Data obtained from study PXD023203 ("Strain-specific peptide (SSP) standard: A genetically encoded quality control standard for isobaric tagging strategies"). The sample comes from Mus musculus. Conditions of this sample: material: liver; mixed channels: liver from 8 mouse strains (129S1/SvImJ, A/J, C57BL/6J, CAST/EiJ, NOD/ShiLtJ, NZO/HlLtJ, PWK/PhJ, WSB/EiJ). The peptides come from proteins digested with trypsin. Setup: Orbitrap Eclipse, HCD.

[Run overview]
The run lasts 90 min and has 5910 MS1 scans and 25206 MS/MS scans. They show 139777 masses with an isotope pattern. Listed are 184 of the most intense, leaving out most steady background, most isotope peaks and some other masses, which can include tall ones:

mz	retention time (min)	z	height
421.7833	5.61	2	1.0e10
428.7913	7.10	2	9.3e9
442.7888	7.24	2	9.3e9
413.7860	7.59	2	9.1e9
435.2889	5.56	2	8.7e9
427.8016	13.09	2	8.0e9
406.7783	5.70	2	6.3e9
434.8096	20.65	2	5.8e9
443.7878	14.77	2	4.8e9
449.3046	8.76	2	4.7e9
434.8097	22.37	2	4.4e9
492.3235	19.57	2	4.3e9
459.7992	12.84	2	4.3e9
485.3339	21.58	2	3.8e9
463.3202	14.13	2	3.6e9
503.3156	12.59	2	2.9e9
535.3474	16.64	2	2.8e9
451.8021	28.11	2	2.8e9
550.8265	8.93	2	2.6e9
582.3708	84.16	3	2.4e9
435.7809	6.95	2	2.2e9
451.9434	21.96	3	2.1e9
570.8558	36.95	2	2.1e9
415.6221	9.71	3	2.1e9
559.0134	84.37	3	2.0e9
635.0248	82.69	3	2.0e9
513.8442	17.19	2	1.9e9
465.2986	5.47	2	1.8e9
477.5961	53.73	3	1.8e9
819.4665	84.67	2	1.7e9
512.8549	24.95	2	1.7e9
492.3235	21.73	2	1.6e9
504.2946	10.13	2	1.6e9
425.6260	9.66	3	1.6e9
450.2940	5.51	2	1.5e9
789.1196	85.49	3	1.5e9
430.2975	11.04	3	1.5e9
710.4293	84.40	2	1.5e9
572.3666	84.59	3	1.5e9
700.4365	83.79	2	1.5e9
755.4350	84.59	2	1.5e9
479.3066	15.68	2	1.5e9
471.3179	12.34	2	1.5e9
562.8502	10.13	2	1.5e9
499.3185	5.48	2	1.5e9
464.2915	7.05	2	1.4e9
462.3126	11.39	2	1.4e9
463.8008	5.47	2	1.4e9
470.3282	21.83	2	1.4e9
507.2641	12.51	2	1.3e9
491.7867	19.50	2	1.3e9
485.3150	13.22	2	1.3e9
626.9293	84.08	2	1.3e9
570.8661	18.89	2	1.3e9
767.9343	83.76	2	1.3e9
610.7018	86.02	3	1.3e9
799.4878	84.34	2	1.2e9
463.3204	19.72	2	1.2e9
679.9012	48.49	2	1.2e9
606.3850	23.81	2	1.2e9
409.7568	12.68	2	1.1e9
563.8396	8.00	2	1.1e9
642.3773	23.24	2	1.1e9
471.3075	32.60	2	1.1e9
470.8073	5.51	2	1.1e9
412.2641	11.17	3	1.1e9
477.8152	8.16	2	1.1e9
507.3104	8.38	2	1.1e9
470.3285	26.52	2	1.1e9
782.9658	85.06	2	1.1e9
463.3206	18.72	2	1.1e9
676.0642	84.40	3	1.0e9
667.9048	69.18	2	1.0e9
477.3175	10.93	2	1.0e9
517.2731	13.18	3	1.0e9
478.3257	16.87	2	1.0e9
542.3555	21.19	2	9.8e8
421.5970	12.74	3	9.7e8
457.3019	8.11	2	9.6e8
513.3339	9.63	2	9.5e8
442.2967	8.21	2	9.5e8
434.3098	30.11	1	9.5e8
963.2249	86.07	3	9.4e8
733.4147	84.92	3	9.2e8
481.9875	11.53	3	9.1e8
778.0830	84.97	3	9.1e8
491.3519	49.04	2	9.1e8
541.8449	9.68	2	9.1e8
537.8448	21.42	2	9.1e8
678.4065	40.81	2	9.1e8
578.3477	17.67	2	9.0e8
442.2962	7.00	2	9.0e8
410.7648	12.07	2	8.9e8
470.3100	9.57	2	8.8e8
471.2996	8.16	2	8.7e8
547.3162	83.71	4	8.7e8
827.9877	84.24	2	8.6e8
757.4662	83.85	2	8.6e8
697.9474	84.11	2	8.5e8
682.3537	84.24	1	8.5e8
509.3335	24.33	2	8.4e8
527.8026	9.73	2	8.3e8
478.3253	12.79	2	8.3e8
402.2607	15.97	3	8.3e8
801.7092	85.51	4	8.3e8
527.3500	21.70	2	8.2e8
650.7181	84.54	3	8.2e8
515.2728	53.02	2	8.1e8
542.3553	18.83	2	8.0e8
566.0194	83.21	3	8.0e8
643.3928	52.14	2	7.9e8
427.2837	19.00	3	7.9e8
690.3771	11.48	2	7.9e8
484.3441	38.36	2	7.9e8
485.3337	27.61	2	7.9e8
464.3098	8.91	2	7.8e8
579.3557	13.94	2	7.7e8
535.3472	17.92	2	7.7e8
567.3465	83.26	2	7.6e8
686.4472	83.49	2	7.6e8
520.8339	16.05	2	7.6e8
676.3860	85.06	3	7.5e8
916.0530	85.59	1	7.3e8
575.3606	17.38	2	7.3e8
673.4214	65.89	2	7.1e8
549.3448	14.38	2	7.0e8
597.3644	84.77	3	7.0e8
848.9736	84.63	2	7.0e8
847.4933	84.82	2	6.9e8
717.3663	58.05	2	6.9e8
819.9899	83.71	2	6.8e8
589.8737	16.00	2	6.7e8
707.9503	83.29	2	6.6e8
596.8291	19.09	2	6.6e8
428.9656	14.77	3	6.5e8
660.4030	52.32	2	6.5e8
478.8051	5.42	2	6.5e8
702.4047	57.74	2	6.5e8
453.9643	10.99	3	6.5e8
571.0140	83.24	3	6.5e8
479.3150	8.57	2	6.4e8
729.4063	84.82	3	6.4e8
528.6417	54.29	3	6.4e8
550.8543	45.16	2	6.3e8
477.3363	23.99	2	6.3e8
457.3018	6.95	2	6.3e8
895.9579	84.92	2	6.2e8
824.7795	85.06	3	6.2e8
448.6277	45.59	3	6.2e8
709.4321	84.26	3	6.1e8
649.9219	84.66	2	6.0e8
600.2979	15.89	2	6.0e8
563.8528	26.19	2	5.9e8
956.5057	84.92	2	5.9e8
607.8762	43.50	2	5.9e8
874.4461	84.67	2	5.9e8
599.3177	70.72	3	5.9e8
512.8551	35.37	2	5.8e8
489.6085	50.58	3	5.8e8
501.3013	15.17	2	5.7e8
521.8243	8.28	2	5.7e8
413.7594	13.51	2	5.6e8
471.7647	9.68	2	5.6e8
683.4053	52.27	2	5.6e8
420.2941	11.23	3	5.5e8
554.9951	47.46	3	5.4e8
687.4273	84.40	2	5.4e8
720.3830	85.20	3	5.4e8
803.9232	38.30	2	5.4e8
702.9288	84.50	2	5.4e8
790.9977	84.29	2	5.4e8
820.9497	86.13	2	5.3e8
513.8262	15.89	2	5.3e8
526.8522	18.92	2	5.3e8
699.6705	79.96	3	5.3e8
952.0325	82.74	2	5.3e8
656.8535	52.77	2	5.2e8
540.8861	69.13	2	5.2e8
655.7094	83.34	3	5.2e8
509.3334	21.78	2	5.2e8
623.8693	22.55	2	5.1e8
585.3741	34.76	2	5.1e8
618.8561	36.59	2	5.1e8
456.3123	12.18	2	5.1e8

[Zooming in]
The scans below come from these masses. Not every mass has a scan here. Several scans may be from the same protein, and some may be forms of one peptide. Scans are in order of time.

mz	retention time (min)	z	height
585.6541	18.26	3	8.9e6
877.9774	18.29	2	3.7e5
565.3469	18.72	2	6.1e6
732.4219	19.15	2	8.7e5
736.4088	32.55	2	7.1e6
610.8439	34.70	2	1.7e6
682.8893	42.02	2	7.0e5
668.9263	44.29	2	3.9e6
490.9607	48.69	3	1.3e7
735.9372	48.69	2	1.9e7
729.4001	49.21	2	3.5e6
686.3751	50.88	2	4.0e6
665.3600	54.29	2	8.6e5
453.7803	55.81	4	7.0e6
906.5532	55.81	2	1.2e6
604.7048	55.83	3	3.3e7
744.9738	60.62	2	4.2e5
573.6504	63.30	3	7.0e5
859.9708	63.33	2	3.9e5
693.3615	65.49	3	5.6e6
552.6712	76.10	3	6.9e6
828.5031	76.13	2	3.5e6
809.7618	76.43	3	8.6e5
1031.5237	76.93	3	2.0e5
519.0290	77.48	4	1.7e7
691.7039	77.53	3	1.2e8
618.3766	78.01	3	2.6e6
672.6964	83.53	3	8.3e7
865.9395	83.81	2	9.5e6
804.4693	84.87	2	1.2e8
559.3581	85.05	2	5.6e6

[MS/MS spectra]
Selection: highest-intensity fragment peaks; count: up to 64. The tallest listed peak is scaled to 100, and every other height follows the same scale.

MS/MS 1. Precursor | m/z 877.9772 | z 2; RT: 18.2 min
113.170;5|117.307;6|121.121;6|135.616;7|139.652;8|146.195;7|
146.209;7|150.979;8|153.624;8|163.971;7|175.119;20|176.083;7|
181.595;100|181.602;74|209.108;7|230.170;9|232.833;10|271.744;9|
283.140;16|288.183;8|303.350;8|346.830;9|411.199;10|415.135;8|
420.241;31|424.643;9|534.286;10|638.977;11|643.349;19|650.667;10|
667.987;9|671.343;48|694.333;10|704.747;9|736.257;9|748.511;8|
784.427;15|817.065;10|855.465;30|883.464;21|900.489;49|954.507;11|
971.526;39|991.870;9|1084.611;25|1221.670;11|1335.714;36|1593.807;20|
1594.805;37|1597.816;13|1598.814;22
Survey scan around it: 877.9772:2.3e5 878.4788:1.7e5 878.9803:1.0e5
Fragment ions: y1 175.119; internal PGQ 283.140; internal PGQQ 411.199; b1 420.241; b2 534.286; a3 643.349; b3 671.343; b4 784.427; b5 855.465; y8-NH3 883.464; y8 900.489; y9-NH3 954.507; y9 971.526; y10 1084.611; y11 1221.670; y12 1335.714
Suggested sequence: (tmtpro)-DNHLAPGQQTTLR, probability 0.99

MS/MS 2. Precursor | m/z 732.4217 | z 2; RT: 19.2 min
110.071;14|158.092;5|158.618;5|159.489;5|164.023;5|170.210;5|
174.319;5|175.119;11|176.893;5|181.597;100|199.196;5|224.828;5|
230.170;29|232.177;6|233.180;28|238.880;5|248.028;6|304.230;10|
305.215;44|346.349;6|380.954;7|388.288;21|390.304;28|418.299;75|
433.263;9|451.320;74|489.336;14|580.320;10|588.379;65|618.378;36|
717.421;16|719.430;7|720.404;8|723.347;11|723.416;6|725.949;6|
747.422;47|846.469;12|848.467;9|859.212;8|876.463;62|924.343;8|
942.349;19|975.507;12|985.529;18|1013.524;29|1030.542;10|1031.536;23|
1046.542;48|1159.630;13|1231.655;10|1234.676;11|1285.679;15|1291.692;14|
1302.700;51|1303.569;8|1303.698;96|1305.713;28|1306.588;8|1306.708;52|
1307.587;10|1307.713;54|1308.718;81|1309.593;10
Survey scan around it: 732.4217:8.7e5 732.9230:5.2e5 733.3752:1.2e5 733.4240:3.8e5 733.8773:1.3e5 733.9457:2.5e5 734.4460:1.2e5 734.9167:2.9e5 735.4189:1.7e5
Fragment ions: H immonium 110.071; cleaved tag 305.215; a1 390.304; b1 418.299; y1 451.320; b2 489.336; y2 588.379; b3 618.378; y3 717.421; a4 719.430; parent-H2O^2 723.416; b4 747.422; y4 846.469; a5 848.467; b5 876.463; y5 975.507; a6 985.529; b6 1013.524; y6 1046.542
Suggested sequence: (tmtpro)-LAEEEHK(tmtpro), probability 0.99

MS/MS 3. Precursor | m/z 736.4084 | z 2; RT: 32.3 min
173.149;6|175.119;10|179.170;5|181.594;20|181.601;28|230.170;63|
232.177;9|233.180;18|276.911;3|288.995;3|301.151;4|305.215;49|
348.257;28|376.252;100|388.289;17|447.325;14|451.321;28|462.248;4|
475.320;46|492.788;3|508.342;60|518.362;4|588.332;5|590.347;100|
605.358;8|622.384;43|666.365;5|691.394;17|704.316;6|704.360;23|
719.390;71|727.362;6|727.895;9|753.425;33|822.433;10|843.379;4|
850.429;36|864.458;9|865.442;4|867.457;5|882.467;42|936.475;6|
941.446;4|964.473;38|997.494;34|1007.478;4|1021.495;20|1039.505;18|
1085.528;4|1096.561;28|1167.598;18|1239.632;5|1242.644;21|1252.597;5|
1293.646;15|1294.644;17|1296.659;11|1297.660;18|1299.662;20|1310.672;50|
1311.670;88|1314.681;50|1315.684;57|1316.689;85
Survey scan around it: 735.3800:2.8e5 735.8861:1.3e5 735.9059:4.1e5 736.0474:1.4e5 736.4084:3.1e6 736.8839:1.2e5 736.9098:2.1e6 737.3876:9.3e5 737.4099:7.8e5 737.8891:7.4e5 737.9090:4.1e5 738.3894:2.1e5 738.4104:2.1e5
Fragment ions: cleaved tag 305.215; a1 348.257; b1 376.252; a2 447.325; y1 451.321; b2 475.320; y2 508.342; b3 590.347; y3-NH3 605.358; y3 622.384; a4 691.394; b4 719.390; parent-NH3^2 727.895; y4 753.425; a5 822.433; b5 850.429; y5-H2O 864.458; y5-NH3 865.442; y5 882.467; a6 936.475; b6 964.473; y6 997.494; b7 1021.495; y7 1096.561
Suggested sequence: (tmtpro)-AVDEMNGK(tmtpro), probability 0.99

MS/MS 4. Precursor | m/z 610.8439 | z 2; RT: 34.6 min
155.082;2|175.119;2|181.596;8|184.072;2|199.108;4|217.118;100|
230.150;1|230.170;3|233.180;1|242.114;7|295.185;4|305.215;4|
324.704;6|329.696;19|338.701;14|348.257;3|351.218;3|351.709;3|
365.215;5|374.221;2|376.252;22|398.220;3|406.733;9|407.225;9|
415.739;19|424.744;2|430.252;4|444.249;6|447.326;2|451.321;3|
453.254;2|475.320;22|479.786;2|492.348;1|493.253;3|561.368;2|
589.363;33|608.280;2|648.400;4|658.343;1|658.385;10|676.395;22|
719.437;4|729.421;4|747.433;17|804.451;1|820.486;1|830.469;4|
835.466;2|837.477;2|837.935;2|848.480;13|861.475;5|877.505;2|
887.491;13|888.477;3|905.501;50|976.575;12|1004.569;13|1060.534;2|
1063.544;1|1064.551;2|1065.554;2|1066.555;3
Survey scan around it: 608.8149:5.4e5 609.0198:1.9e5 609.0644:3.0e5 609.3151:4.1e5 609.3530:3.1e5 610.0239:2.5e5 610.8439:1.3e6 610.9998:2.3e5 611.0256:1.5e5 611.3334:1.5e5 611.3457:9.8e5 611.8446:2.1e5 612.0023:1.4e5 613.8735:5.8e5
Fragment ions: y2-H2O 199.108; y2 217.118; cleaved tag 305.215; a1 348.257; b1 376.252; a2 447.326; b2 475.320; a3 561.368; b3 589.363; a4 648.400; b4-H2O 658.385; b4 676.395; a5 719.437; b5-H2O 729.421; b5 747.433; a6 820.486; b6-H2O 830.469; b6 848.480; a7 877.505; b7-H2O 887.491; b7-NH3 888.477; b7 905.501; a8 976.575; b8 1004.569
Suggested sequence: (tmtpro)-AVNSATGVPT, probability 0.99

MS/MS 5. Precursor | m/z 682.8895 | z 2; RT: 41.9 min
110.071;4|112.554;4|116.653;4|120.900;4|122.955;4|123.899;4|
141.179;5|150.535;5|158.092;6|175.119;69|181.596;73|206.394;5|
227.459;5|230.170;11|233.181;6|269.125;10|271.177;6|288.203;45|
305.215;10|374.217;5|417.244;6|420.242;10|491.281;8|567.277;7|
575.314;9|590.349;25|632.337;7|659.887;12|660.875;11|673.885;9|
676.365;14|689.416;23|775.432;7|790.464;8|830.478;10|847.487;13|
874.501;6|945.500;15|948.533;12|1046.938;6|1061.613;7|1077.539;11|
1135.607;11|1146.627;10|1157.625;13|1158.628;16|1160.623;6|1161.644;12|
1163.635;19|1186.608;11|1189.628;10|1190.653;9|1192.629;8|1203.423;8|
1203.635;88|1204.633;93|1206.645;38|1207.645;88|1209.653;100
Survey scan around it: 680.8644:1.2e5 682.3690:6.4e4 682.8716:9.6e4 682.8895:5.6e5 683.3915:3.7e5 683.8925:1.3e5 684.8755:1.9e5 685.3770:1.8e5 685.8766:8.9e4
Fragment ions: y1-NH3 158.092; y1 175.119; cleaved tag 305.215; y3 417.244; b2 491.281; y5 575.314; b3 590.349; parent-H2O^2 673.885; y6 676.365; b4 689.416; y7 775.432; b5 790.464; b6 847.487; y8 874.501; b7 948.533; b8 1061.613; b9 1190.653
Suggested sequence: (tmtpro)-GT(fo)VVTGTLER, probability 0.90

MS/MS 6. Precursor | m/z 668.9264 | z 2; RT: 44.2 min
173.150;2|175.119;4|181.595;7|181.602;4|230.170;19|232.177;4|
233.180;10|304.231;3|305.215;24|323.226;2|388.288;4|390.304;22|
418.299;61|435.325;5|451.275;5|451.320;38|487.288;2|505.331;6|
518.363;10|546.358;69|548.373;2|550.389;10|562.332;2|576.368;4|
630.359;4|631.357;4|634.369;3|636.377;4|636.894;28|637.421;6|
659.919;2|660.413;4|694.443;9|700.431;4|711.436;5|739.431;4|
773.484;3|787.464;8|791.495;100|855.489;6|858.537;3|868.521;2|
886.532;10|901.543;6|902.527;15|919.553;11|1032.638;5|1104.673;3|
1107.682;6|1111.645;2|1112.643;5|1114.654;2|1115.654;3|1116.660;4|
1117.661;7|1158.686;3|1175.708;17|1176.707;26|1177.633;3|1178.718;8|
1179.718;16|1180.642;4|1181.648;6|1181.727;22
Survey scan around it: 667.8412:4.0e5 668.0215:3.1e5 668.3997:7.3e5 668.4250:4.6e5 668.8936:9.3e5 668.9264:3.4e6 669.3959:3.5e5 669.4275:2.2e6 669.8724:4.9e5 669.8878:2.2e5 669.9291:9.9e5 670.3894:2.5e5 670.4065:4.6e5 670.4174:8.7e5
Fragment ions: cleaved tag 305.215; a1 390.304; b1 418.299; y6-H2O^2 451.275; y1 451.320; a2 518.363; b2 546.358; y2 550.389; y3 637.421; parent-H2O^2 659.919; parent-NH3^2 660.413; y4 694.443; b4 700.431; y5-H2O 773.484; b5 787.464; y5 791.495; a6 858.537; b6-H2O 868.521; b6 886.532; y6-H2O 901.543; y6-NH3 902.527; y6 919.553
Suggested sequence: (tmtpro)-IQPGSVK(tmtpro), probability 0.80 or (tmtpro)-LQPGSVK(tmtpro), probability 0.15
I/L variants: identical fragment masses.

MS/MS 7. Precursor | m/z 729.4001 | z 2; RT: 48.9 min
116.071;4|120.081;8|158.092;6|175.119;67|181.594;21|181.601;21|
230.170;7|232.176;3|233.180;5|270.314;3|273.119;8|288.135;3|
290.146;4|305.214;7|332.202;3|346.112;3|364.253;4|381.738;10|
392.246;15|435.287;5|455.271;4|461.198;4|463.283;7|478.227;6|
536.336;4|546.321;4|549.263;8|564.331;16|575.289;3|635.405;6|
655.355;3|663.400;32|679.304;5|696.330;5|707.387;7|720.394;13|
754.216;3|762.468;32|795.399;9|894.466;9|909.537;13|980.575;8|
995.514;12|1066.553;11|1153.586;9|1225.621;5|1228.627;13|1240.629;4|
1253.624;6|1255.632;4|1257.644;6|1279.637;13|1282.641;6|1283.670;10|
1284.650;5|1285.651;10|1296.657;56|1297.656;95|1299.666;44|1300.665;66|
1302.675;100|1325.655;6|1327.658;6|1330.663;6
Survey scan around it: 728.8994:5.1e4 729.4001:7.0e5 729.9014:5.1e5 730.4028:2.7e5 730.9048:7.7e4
Fragment ions: F immonium 120.081; y1-NH3 158.092; y1 175.119; y2-NH3 273.119; y2 290.146; cleaved tag 305.214; a1 364.253; b1 392.246; a2 435.287; y4-NH3 461.198; b2 463.283; y4 478.227; a3 536.336; b3-H2O 546.321; y5 549.263; b3 564.331; a4 635.405; b4 663.400; y6-NH3 679.304; y6 696.330; parent-H2O^2 720.394; b5 762.468; y7 795.399; y8 894.466; b6 909.537; b7 980.575; y9 995.514; y10 1066.553; b10 1283.670
Suggested sequence: (tmtpro)-SATVVFASTDR, probability 0.99

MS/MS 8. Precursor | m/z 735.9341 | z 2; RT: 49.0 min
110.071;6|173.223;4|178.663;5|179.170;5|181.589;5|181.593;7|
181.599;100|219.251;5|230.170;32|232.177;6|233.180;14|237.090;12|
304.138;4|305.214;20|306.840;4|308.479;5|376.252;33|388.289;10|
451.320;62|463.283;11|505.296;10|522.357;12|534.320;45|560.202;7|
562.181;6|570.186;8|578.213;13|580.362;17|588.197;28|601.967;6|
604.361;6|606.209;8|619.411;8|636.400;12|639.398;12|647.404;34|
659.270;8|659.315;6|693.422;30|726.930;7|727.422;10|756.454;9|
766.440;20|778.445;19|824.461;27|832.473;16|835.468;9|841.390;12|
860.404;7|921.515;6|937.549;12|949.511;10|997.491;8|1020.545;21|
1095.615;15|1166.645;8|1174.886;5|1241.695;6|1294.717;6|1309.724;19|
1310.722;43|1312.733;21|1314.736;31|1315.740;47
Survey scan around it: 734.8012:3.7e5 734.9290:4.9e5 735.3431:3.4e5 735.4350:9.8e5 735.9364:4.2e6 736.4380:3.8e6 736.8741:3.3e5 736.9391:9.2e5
Fragment ions: cleaved tag 305.214; b1 376.252; y1 451.320; b2 463.283; y2 522.357; b3 534.320; a4 619.411; y3 636.400; b4 647.404; y4 693.422; parent-H2O^2 726.930; parent-NH3^2 727.422; b5 778.445; y5 824.461; b6 835.468; a7 921.515; y6 937.549; b7 949.511; b8 1020.545; y8 1095.615
Suggested sequence: (tmtpro)-ASAIMGNAK(tmtpro), probability 0.99

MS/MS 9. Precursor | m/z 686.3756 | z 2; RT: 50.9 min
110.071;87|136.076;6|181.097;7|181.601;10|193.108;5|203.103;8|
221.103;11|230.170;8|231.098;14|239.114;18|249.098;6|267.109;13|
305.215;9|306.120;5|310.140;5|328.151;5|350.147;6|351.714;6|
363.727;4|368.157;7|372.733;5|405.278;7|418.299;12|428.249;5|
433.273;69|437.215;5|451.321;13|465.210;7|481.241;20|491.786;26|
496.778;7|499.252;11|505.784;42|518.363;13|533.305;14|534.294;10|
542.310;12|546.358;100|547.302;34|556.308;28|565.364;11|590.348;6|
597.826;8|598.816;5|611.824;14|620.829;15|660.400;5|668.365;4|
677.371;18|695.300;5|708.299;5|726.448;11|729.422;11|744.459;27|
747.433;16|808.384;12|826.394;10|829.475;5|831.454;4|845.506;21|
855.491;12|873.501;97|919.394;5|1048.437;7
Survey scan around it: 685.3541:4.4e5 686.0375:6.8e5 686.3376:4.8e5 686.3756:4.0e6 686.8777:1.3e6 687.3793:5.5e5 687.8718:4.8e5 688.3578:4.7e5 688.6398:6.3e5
Fragment ions: H immonium 110.071; internal TE-CO 203.103; internal HT-H2O 221.103; internal TE 231.098; internal HT 239.114; internal EH-H2O 249.098; internal EH 267.109; cleaved tag 305.215; internal PTE-H2O 310.140; internal PTE 328.151; internal TEH-H2O 350.147; internal TEH 368.157; a1 405.278; b1 433.273; internal PTEH 465.210; y4-H2O 481.241; b6-H2O^2 496.778; y4 499.252; b6^2 505.784; a2 518.363; b2 546.358; b7-H2O^2 547.302; b7^2 556.308; b8-H2O^2 611.824; b8^2 620.829; parent-H2O^2 677.371; internal PTEHTE 695.300; b4-H2O 726.448; b4 744.459; y7-H2O 808.384; y7 826.394; a5 845.506; b5-H2O 855.491; b5 873.501
Suggested sequence: (tmtpro)-QLPTEHTEL, probability 0.99

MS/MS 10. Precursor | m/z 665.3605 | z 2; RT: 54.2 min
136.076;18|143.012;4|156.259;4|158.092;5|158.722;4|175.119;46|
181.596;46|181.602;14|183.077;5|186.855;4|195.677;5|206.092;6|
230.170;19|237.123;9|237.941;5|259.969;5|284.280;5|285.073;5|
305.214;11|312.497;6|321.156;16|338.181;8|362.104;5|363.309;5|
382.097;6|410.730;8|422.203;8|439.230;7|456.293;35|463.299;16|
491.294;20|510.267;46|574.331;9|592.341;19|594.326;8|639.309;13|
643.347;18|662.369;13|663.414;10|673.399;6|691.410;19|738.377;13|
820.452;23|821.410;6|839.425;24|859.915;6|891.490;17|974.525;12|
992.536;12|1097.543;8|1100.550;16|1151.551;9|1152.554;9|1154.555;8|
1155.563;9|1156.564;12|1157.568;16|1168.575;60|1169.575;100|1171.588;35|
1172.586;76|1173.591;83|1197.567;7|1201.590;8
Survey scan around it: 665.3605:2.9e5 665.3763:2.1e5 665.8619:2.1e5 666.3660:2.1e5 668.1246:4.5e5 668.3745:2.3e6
Fragment ions: Y immonium 136.076; y1-NH3 158.092; y1 175.119; cleaved tag 305.214; y2-NH3 321.156; y2 338.181; y3-NH3 422.203; y3 439.230; a1 463.299; b1 491.294; y4 510.267; b2-H2O 574.331; b2 592.341; y5 639.309; a3 663.414; b3-H2O 673.399; b3 691.410; y6 738.377; b4 820.452; y7-H2O 821.410; y7 839.425; b5 891.490; b6-H2O 974.525; b6 992.536
Suggested sequence: (tmtpro)-WTVEATYR, probability 0.99

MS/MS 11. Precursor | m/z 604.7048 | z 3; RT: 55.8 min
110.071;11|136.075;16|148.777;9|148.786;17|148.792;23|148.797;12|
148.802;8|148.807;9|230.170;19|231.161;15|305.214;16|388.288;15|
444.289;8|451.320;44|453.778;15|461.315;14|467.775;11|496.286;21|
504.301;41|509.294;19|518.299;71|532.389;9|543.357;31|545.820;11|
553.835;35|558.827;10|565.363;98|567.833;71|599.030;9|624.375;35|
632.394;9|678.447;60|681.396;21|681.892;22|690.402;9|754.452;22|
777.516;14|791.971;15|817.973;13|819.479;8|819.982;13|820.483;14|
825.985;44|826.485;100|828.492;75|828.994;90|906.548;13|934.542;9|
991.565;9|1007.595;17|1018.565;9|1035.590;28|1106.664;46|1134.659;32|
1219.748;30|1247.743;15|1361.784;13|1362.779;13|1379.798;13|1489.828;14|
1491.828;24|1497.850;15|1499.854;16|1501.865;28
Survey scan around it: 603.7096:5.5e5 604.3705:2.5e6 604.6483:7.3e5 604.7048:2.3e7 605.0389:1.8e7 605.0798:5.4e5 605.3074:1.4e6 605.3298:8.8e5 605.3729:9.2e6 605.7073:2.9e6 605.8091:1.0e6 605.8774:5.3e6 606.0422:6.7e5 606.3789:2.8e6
Fragment ions: Y immonium 136.075; b1^2 231.161; cleaved tag 305.214; y1 451.320; b1 461.315; b6^2 467.775; b7-H2O^2 509.294; b7^2 518.299; a2 532.389; b2-NH3 543.357; b8-H2O^2 558.827; y2 565.363; b8^2 567.833; parent-NH3^3 599.030; b9^2 624.375; y3 678.447; b10^2 681.396; b10^2 M+1 681.892; b5-NH3 754.452; y4 777.516; parent^2 906.548; b6 934.542; a7 1007.595; b7-NH3 1018.565; b7 1035.590; a8 1106.664; b8 1134.659; a9 1219.748; b9 1247.743; b10 1361.784; b10 M+1 1362.779
Suggested sequence: (tmtpro)-RVPGGYTVINK(tmtpro), probability 0.99

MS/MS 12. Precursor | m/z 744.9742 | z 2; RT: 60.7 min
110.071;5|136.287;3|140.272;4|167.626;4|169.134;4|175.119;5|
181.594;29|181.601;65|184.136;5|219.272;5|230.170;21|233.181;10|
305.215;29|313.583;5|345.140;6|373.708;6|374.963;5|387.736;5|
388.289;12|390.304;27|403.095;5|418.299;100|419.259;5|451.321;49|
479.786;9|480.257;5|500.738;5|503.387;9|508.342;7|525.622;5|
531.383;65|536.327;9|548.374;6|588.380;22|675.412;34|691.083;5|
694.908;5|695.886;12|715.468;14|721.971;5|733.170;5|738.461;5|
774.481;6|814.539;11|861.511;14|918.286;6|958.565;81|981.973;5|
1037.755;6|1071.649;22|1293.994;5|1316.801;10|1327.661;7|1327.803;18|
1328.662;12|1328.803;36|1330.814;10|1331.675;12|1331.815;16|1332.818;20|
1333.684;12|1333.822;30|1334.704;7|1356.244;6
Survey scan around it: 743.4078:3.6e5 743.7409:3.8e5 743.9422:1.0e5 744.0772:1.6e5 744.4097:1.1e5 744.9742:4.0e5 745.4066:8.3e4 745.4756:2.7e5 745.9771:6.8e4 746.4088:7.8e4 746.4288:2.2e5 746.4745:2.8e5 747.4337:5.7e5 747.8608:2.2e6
Fragment ions: H immonium 110.071; cleaved tag 305.215; a1 390.304; b1 418.299; y1 451.321; y6^2 479.786; a2 503.387; b2 531.383; y7^2 536.327; y2 588.380; y3 675.412; b4 715.468; y4 774.481; b5 814.539; y5 861.511; y6 958.565; y7 1071.649
Suggested sequence: (tmtpro)-ILPSVSHK(tmtpro), probability 0.99

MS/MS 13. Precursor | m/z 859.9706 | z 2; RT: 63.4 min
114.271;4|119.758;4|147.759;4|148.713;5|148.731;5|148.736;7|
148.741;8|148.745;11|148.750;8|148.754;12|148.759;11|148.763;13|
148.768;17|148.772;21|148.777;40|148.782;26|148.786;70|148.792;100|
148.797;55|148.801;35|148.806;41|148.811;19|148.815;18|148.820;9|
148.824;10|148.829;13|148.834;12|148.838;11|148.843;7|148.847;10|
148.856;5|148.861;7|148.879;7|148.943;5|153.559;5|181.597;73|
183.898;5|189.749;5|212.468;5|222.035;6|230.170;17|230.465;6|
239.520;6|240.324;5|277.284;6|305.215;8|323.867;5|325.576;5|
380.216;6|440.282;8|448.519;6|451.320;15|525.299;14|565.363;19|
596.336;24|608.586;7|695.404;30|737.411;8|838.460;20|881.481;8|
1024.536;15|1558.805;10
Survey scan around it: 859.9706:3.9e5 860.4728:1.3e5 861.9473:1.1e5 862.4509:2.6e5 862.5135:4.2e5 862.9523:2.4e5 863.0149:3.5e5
Fragment ions: cleaved tag 305.215; a1 440.282; y1 451.320; b2 525.299; y2 565.363; b3 596.336; b4 695.404; y4 737.411; y5 838.460; b5 881.481; y6 1024.536
Suggested sequence: (tmtpro)-YGAVWTGDNK(tmtpro), probability 0.99

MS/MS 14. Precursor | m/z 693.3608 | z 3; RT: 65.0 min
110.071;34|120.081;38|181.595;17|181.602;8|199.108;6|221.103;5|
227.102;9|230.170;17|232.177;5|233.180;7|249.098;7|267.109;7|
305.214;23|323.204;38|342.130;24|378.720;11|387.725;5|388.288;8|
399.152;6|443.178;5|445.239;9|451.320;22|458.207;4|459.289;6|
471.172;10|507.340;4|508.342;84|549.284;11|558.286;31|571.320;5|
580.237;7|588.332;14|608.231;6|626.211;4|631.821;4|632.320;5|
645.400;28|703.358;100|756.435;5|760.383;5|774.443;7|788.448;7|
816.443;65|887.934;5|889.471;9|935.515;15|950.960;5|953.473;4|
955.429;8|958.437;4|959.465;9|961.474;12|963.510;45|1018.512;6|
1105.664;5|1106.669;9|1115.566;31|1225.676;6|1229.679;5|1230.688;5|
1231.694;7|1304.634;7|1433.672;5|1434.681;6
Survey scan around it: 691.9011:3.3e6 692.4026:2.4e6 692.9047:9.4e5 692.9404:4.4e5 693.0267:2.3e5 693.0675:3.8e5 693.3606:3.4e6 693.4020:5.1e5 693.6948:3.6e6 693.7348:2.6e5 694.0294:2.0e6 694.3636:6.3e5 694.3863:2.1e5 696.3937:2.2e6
Fragment ions: H immonium 110.071; F immonium 120.081; internal PE-CO 199.108; internal PE 227.102; internal EH-H2O 249.098; internal EH 267.109; cleaved tag 305.214; y3^2 323.204; internal PED 342.130; y4-H2O^2 378.720; y4^2 387.725; y5^2 445.239; y1 451.320; b2 459.289; internal PEDE 471.172; y2 508.342; y7-H2O^2 549.284; y7^2 558.286; b3 588.332; internal PEDEH 608.231; y8^2 631.821; y8^2 M+1 632.320; y3 645.400; b4 703.358; y4-H2O 756.435; y4 774.443; a5 788.448; b5 816.443; y5 889.471; a6 935.515; b6 963.510; y6 1018.512; y7 1115.566; b9 1304.634; b10 1433.672; b10 M+1 1434.681
Suggested sequence: (tmtpro)-PGEDLFPEDEHGK(tmtpro), probability 0.99

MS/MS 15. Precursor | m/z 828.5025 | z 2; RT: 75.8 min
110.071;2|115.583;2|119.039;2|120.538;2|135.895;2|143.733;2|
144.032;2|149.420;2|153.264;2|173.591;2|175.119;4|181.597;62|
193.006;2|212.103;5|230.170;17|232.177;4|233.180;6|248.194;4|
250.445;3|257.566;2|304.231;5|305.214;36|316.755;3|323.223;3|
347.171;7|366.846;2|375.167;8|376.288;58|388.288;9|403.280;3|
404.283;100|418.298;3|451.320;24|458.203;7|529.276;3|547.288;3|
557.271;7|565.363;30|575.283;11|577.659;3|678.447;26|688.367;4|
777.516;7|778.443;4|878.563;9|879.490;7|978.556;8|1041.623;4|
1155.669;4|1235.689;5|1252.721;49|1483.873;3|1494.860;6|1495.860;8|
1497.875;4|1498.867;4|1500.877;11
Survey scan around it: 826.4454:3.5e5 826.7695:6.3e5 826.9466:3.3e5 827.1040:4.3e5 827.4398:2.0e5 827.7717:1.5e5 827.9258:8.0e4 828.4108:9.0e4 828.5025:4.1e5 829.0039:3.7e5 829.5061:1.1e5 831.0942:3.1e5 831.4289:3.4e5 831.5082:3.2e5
Relative to scan 11, this peptide measures about 156.10 Da lighter. Shared peaks include scan 11's y1, y2, y3 and y4. Moved by the same mass: scan 11's b6 to 778.443 (b5 here), b7 to 879.490 (b6 here), b8 to 978.556 (b7 here).
Fragment ions: internal PGG 212.103; cleaved tag 305.214; internal PGGY 375.167; a1 376.288; b1 404.283; y1 451.320; y2 565.363; internal PGGYTV 575.283; y3 678.447; y4 777.516; b5 778.443; y5 878.563; b6 879.490; b7 978.556; y6 1041.623; y8 1155.669; y9-NH3 1235.689; y9 1252.721
Suggested sequence: (tmtpro)-VPGGYTVINK(tmtpro), probability 0.99

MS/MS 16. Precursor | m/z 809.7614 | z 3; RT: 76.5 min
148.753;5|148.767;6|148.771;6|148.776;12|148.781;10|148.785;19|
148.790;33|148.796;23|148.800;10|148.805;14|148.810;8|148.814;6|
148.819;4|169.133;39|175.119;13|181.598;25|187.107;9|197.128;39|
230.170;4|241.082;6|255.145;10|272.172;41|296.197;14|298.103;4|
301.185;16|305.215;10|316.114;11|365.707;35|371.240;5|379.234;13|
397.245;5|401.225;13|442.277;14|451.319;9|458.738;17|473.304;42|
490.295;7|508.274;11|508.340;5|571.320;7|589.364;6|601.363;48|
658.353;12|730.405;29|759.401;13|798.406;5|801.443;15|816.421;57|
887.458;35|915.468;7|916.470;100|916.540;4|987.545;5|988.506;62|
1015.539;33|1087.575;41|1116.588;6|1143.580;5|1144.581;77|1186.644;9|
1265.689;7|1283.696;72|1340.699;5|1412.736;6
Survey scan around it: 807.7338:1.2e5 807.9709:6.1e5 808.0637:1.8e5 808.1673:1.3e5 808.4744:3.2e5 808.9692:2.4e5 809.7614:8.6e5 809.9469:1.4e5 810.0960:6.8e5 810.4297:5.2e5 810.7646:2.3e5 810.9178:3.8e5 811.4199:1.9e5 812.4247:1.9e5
Fragment ions: internal PV-CO 169.133; y1 175.119; internal PV 197.128; y2-NH3 255.145; y2 272.172; internal PVV 296.197; internal EAD-H2O 298.103; cleaved tag 305.215; internal EAD 316.114; y3 371.240; internal PVVT 397.245; y4 442.277; b2 473.304; y5 571.320; b3 601.363; y6 658.353; b4 730.405; y7 759.401; y8-H2O 798.406; b5 801.443; y8 816.421; y9 887.458; b6 916.470; a7 987.545; y10 988.506; b7 1015.539; y11 1087.575; a8 1116.588; b8 1144.581; y12 1186.644; y13-H2O 1265.689; y13 1283.696; b10 1340.699; y14 1412.736
Suggested sequence: (tmtpro)-PAQEADVEPVVTAGTSEAVPR, probability 0.99

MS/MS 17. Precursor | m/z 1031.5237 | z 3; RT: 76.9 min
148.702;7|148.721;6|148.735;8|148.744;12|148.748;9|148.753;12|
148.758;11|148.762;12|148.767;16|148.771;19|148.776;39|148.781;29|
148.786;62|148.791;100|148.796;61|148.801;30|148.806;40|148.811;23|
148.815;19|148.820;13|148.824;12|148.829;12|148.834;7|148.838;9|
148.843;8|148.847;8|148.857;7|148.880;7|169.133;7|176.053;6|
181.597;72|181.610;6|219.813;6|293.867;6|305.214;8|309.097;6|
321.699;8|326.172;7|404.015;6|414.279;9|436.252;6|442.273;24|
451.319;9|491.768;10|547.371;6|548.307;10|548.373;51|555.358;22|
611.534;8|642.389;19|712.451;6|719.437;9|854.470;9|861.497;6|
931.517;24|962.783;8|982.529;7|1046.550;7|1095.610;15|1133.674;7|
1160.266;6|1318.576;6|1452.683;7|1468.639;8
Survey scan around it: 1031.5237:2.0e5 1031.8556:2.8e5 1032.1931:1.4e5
Fragment ions: cleaved tag 305.214; b3^2 321.699; internal PVE 326.172; a1 414.279; b1 442.273; y1 451.319; b6^2 491.768; b7^2 548.307; y2 548.373; b2 555.358; b3 642.389; y4 719.437; b5 854.470; y6 931.517; b6 982.529; y7 1046.550; b7 1095.610
Suggested sequence: (tmtpro)-HISPDQLPVEYGGTM(ox)TDPDGNPK(tmtpro), probability 0.99

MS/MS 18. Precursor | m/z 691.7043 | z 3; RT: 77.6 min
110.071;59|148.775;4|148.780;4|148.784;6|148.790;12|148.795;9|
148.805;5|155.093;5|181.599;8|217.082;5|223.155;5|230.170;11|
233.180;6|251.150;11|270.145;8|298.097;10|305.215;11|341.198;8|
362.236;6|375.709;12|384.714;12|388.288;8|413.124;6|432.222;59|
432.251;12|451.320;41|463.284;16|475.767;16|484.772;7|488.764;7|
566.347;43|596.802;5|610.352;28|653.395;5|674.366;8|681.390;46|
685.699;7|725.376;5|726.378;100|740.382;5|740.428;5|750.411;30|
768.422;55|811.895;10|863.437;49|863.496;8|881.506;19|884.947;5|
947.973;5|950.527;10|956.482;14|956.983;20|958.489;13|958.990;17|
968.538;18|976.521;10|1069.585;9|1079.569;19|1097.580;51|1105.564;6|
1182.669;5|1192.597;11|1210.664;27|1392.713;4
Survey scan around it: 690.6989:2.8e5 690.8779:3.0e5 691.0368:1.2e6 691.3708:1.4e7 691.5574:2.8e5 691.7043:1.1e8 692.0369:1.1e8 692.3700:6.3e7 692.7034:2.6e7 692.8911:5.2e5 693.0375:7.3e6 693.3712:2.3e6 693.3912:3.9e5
Fragment ions: H immonium 110.071; internal SE 217.082; internal LH-CO 223.155; internal LH 251.150; internal HC(cam) 298.097; cleaved tag 305.215; b1 362.236; internal HC(cam)D 413.124; y4^2 432.222; y1 451.320; b2 463.284; y5^2 488.764; y2 566.347; y7^2 596.802; b3 610.352; a4 653.395; b10^2 674.366; b4 681.390; parent-H2O^3 685.699; y3 726.378; a5 740.428; b5-H2O 750.411; b5 768.422; b12^2 811.895; y4 863.437; b6-H2O 863.496; b6 881.506; b7-H2O 950.527; b7 968.538; y5 976.521; a8 1069.585; b8-H2O 1079.569; b8 1097.580; y6 1105.564; a9 1182.669; y7 1192.597; b9 1210.664; y9 1392.713
Suggested sequence: (tmtpro)-GTFASLSELHC(cam)DK(tmtpro), probability 0.99

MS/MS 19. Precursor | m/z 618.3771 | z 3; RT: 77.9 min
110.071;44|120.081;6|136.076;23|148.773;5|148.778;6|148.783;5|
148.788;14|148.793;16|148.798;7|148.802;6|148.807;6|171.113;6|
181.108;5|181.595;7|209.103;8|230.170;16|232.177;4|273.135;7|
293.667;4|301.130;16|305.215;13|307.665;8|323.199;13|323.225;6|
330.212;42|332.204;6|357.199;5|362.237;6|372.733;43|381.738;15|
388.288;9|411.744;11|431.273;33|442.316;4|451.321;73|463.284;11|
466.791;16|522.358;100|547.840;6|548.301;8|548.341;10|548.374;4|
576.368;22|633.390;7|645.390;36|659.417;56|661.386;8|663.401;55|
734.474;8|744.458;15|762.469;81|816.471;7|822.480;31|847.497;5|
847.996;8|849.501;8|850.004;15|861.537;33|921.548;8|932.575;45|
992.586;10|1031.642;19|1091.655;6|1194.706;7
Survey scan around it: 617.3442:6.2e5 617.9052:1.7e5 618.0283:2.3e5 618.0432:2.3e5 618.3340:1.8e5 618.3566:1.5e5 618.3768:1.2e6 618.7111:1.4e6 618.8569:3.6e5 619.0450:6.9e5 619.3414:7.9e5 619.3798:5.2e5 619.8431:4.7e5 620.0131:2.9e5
Fragment ions: H immonium 110.071; Y immonium 136.076; internal VA 171.113; internal HA-CO 181.108; internal HA 209.103; internal YH-CO 273.135; internal YH 301.130; cleaved tag 305.215; y3^2 330.212; b1 362.237; y4^2 411.744; y1 451.321; b2 463.284; y2 522.358; a3 548.374; b3 576.368; b4-H2O 645.390; y3 659.417; b4 663.401; a5 734.474; b5-H2O 744.458; b5 762.469; y4 822.480; b6 861.537; y5 921.548; b7 932.575; y6 992.586; b8 1031.642; y7 1091.655; b9 1194.706
Suggested sequence: (tmtpro)-GTLSVVAVYHAK(tmtpro), probability 0.99

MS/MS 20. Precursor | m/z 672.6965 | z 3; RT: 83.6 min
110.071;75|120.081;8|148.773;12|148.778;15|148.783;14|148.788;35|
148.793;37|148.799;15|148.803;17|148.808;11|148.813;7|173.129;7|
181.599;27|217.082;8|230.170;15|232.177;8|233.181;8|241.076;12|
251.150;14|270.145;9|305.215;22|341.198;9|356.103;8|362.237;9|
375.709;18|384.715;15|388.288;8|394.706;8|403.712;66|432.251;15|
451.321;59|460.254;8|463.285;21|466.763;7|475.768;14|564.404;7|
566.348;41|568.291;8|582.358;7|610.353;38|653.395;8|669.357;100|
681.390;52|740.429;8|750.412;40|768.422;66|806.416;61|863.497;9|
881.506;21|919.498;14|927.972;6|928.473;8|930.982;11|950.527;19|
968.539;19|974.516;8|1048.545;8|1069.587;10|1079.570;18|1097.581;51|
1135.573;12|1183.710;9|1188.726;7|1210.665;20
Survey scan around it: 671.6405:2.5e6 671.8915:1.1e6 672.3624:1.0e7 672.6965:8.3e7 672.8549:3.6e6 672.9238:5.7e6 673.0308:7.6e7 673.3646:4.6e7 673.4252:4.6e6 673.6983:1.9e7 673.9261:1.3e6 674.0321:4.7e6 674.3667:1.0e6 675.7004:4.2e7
Compared with scan 18, the neutral mass is about 57.02 Da lighter. The peaks in common include scan 18's b4, b5, b6, b7, b8, b9, y1 and y2. Moved by the same mass, divided by the ion's charge: that scan's y3 to 669.357, y4 to 806.416, y4^2 to 403.712, y5 to 919.498, y5^2 to 460.254.
Fragment ions: H immonium 110.071; F immonium 120.081; internal SE 217.082; internal HC 241.076; internal LH 251.150; cleaved tag 305.215; internal HCD 356.103; b1 362.237; y4-H2O^2 394.706; y4^2 403.712; y1 451.321; y5^2 460.254; b2 463.285; y2 566.348; y7^2 568.291; a3 582.358; b3 610.353; a4 653.395; y3 669.357; b4 681.390; a5 740.429; b5-H2O 750.412; b5 768.422; y4 806.416; b6-H2O 863.497; b6 881.506; y5 919.498; b7-H2O 950.527; b7 968.539; y6 1048.545; a8 1069.587; b8-H2O 1079.570; b8 1097.581; y7 1135.573; b9 1210.665
Suggested sequence: (tmtpro)-GTFASLSELHCDK(tmtpro), probability 0.99

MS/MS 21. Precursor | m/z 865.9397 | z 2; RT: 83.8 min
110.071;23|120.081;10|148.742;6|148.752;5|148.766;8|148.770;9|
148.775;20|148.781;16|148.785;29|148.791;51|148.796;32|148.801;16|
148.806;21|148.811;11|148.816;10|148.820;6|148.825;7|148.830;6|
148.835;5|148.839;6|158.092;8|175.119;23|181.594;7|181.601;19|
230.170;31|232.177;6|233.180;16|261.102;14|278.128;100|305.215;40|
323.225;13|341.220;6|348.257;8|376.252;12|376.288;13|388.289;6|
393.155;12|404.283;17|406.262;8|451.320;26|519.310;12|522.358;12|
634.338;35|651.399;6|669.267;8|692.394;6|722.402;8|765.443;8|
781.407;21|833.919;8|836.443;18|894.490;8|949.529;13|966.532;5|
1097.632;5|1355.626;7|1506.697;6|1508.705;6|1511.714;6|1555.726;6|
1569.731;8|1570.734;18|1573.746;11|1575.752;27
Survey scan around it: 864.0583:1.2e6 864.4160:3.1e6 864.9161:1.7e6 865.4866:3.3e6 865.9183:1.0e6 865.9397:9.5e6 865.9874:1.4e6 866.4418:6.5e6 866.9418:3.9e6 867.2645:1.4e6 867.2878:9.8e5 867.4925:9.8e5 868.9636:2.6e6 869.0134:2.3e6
Fragment ions: F immonium 120.081; y1-NH3 158.092; y1 175.119; y2-NH3 261.102; y2 278.128; cleaved tag 305.215; internal NLI 341.220; a1 348.257; b1 376.252; y3 393.155; y5 669.267; b5 722.402; b6 836.443; b7 949.529; y12 1355.626
Suggested sequence: (tmtpro)-ASSTANLIFEDCR, probability 0.99

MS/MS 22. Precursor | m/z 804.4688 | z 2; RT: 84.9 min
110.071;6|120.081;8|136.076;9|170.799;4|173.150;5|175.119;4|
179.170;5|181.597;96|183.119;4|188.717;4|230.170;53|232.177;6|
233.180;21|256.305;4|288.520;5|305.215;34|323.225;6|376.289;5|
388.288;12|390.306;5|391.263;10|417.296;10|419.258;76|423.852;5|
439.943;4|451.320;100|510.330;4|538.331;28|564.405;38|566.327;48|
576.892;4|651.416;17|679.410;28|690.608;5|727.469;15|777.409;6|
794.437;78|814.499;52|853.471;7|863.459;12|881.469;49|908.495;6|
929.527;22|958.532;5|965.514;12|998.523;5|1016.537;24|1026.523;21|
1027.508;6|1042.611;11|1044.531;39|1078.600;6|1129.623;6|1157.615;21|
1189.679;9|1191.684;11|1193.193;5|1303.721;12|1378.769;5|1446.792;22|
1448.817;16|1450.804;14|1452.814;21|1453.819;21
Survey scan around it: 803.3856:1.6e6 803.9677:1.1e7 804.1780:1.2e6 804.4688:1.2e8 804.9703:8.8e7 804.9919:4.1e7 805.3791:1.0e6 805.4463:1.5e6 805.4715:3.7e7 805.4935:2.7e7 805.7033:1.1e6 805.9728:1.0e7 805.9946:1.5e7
Fragment ions: F immonium 120.081; Y immonium 136.076; cleaved tag 305.215; a1 391.263; b1 419.258; y1 451.320; a2 538.331; y2 564.405; b2 566.327; a3 651.416; b3 679.410; y3 727.469; b4-NH3 777.409; b4 794.437; y4 814.499; a5 853.471; b5-H2O 863.459; b5 881.469; y5 929.527; a6 1016.537; b6-H2O 1026.523; b6-NH3 1027.508; y6 1042.611; b6 1044.531; a7 1129.623; b7 1157.615; y7 1189.679
Suggested sequence: (tmtpro)-NFLDSYIK(tmtpro), probability 0.99

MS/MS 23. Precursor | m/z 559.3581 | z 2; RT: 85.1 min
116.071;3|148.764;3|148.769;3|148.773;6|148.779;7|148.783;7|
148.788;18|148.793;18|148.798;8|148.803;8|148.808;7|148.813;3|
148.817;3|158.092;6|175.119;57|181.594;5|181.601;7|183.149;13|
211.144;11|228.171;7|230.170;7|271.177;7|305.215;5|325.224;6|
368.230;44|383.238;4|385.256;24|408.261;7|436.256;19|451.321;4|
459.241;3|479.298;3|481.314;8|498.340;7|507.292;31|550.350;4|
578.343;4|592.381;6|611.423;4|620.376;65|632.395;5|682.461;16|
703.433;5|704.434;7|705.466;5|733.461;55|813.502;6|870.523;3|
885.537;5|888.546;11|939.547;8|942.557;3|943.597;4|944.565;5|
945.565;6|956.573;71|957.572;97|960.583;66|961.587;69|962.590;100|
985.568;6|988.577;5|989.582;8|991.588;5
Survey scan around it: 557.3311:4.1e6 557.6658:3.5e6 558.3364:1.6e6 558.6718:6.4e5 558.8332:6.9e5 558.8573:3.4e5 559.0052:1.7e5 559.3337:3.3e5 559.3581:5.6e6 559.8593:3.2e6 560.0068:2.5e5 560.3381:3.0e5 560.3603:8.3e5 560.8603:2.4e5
Fragment ions: y1-NH3 158.092; y1 175.119; y2-NH3 271.177; cleaved tag 305.215; y3-NH3 368.230; y3 385.256; a1 408.261; b1 436.256; a2 479.298; y4-NH3 481.314; y4 498.340; b2 507.292; parent-H2O^2 550.350; a3 592.381; y5 611.423; b3 620.376; y6 682.461; a4 705.466; b4 733.461; b6 943.597
Suggested sequence: (tmtpro)-MALLPLR, probability 0.99

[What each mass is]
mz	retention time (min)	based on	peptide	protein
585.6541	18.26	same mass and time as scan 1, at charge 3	(tmtpro)-DNHLAPGQQTTLR	C3
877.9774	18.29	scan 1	(tmtpro)-DNHLAPGQQTTLR	C3
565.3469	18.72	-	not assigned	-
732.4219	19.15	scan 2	(tmtpro)-LAEEEHK(tmtpro)	Fkbp4
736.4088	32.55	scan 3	(tmtpro)-AVDEMNGK(tmtpro)	Pabpc1
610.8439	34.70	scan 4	(tmtpro)-AVNSATGVPT	Pabpc1
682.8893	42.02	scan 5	(tmtpro)-GT(fo)VVTGTLER	Tufm
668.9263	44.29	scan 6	(tmtpro)-IQPGSVK(tmtpro) (I or L uncertain)	C3 (or a close relative)
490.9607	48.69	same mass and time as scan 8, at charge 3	(tmtpro)-ASAIMGNAK(tmtpro)	Hbb-b1 (or a close relative)
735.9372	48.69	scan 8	(tmtpro)-ASAIMGNAK(tmtpro)	Hbb-b1 (or a close relative)
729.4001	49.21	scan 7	(tmtpro)-SATVVFASTDR	Acads
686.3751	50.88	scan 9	(tmtpro)-QLPTEHTEL	Ces1e
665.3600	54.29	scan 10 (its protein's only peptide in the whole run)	(tmtpro)-WTVEATYR	F12 (rests on one peptide)
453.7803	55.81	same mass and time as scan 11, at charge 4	(tmtpro)-RVPGGYTVINK(tmtpro)	Hgd
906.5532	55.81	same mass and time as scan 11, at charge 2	(tmtpro)-RVPGGYTVINK(tmtpro)	Hgd
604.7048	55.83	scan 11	(tmtpro)-RVPGGYTVINK(tmtpro)	Hgd
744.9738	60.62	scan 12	(tmtpro)-ILPSVSHK(tmtpro)	Hgd
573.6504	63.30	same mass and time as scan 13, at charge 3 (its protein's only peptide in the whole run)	(tmtpro)-YGAVWTGDNK(tmtpro)	Ganc (rests on one peptide)
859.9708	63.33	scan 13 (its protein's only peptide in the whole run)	(tmtpro)-YGAVWTGDNK(tmtpro)	Ganc (rests on one peptide)
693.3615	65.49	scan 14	(tmtpro)-PGEDLFPEDEHGK(tmtpro)	Akr1c19
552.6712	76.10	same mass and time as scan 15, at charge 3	(tmtpro)-VPGGYTVINK(tmtpro)	Hgd
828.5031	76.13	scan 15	(tmtpro)-VPGGYTVINK(tmtpro)	Hgd
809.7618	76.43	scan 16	(tmtpro)-PAQEADVEPVVTAGTSEAVPR	Trabd
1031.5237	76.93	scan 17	(tmtpro)-HISPDQLPVEYGGTM(ox)TDPDGNPK(tmtpro)	Sec14l2
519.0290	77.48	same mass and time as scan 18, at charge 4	(tmtpro)-GTFASLSELHC(cam)DK(tmtpro)	Hbb-b1 (or a close relative)
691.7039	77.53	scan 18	(tmtpro)-GTFASLSELHC(cam)DK(tmtpro)	Hbb-b1 (or a close relative)
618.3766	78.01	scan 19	(tmtpro)-GTLSVVAVYHAK(tmtpro)	C3
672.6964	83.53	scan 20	(tmtpro)-GTFASLSELHCDK(tmtpro)	Hbb-b1 (or a close relative)
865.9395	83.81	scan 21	(tmtpro)-ASSTANLIFEDCR	Acads
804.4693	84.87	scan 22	(tmtpro)-NFLDSYIK(tmtpro)	Rdh7
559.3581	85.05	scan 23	(tmtpro)-MALLPLR	Arpc3

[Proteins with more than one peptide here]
- Scans 1, 6 and 19: 3 peptides of Complement C3 (C3, P01027). These scans cover residues 571-583, 1340-1351 and 1472-1478 of its 1663 residues. 1 of the peptides could also come from a close relative.
- Scans 3 and 4: 2 peptides of Polyadenylate-binding protein 1 (Pabpc1, P29341). These scans cover residues 247-254 and 626-635 of its 636 residues.
- Scans 7 and 21: 2 peptides of Short-chain specific acyl-CoA dehydrogenase, mitochondrial (Acads, Q07417). These scans cover residues 193-203 and 235-247 of its 412 residues.
- Scans 8, 18 and 20: 2 peptides of Hemoglobin subunit beta-1 (Hbb-b1, P02088). These scans cover residues 52-60 and 84-96 of its 147 residues. 1 of the peptides could also come from a close relative.
- Scans 11, 12 and 15: 3 peptides of Homogentisate 1,2-dioxygenase (Hgd, O09173). These scans cover residues 64-71 and 238-248 of its 445 residues.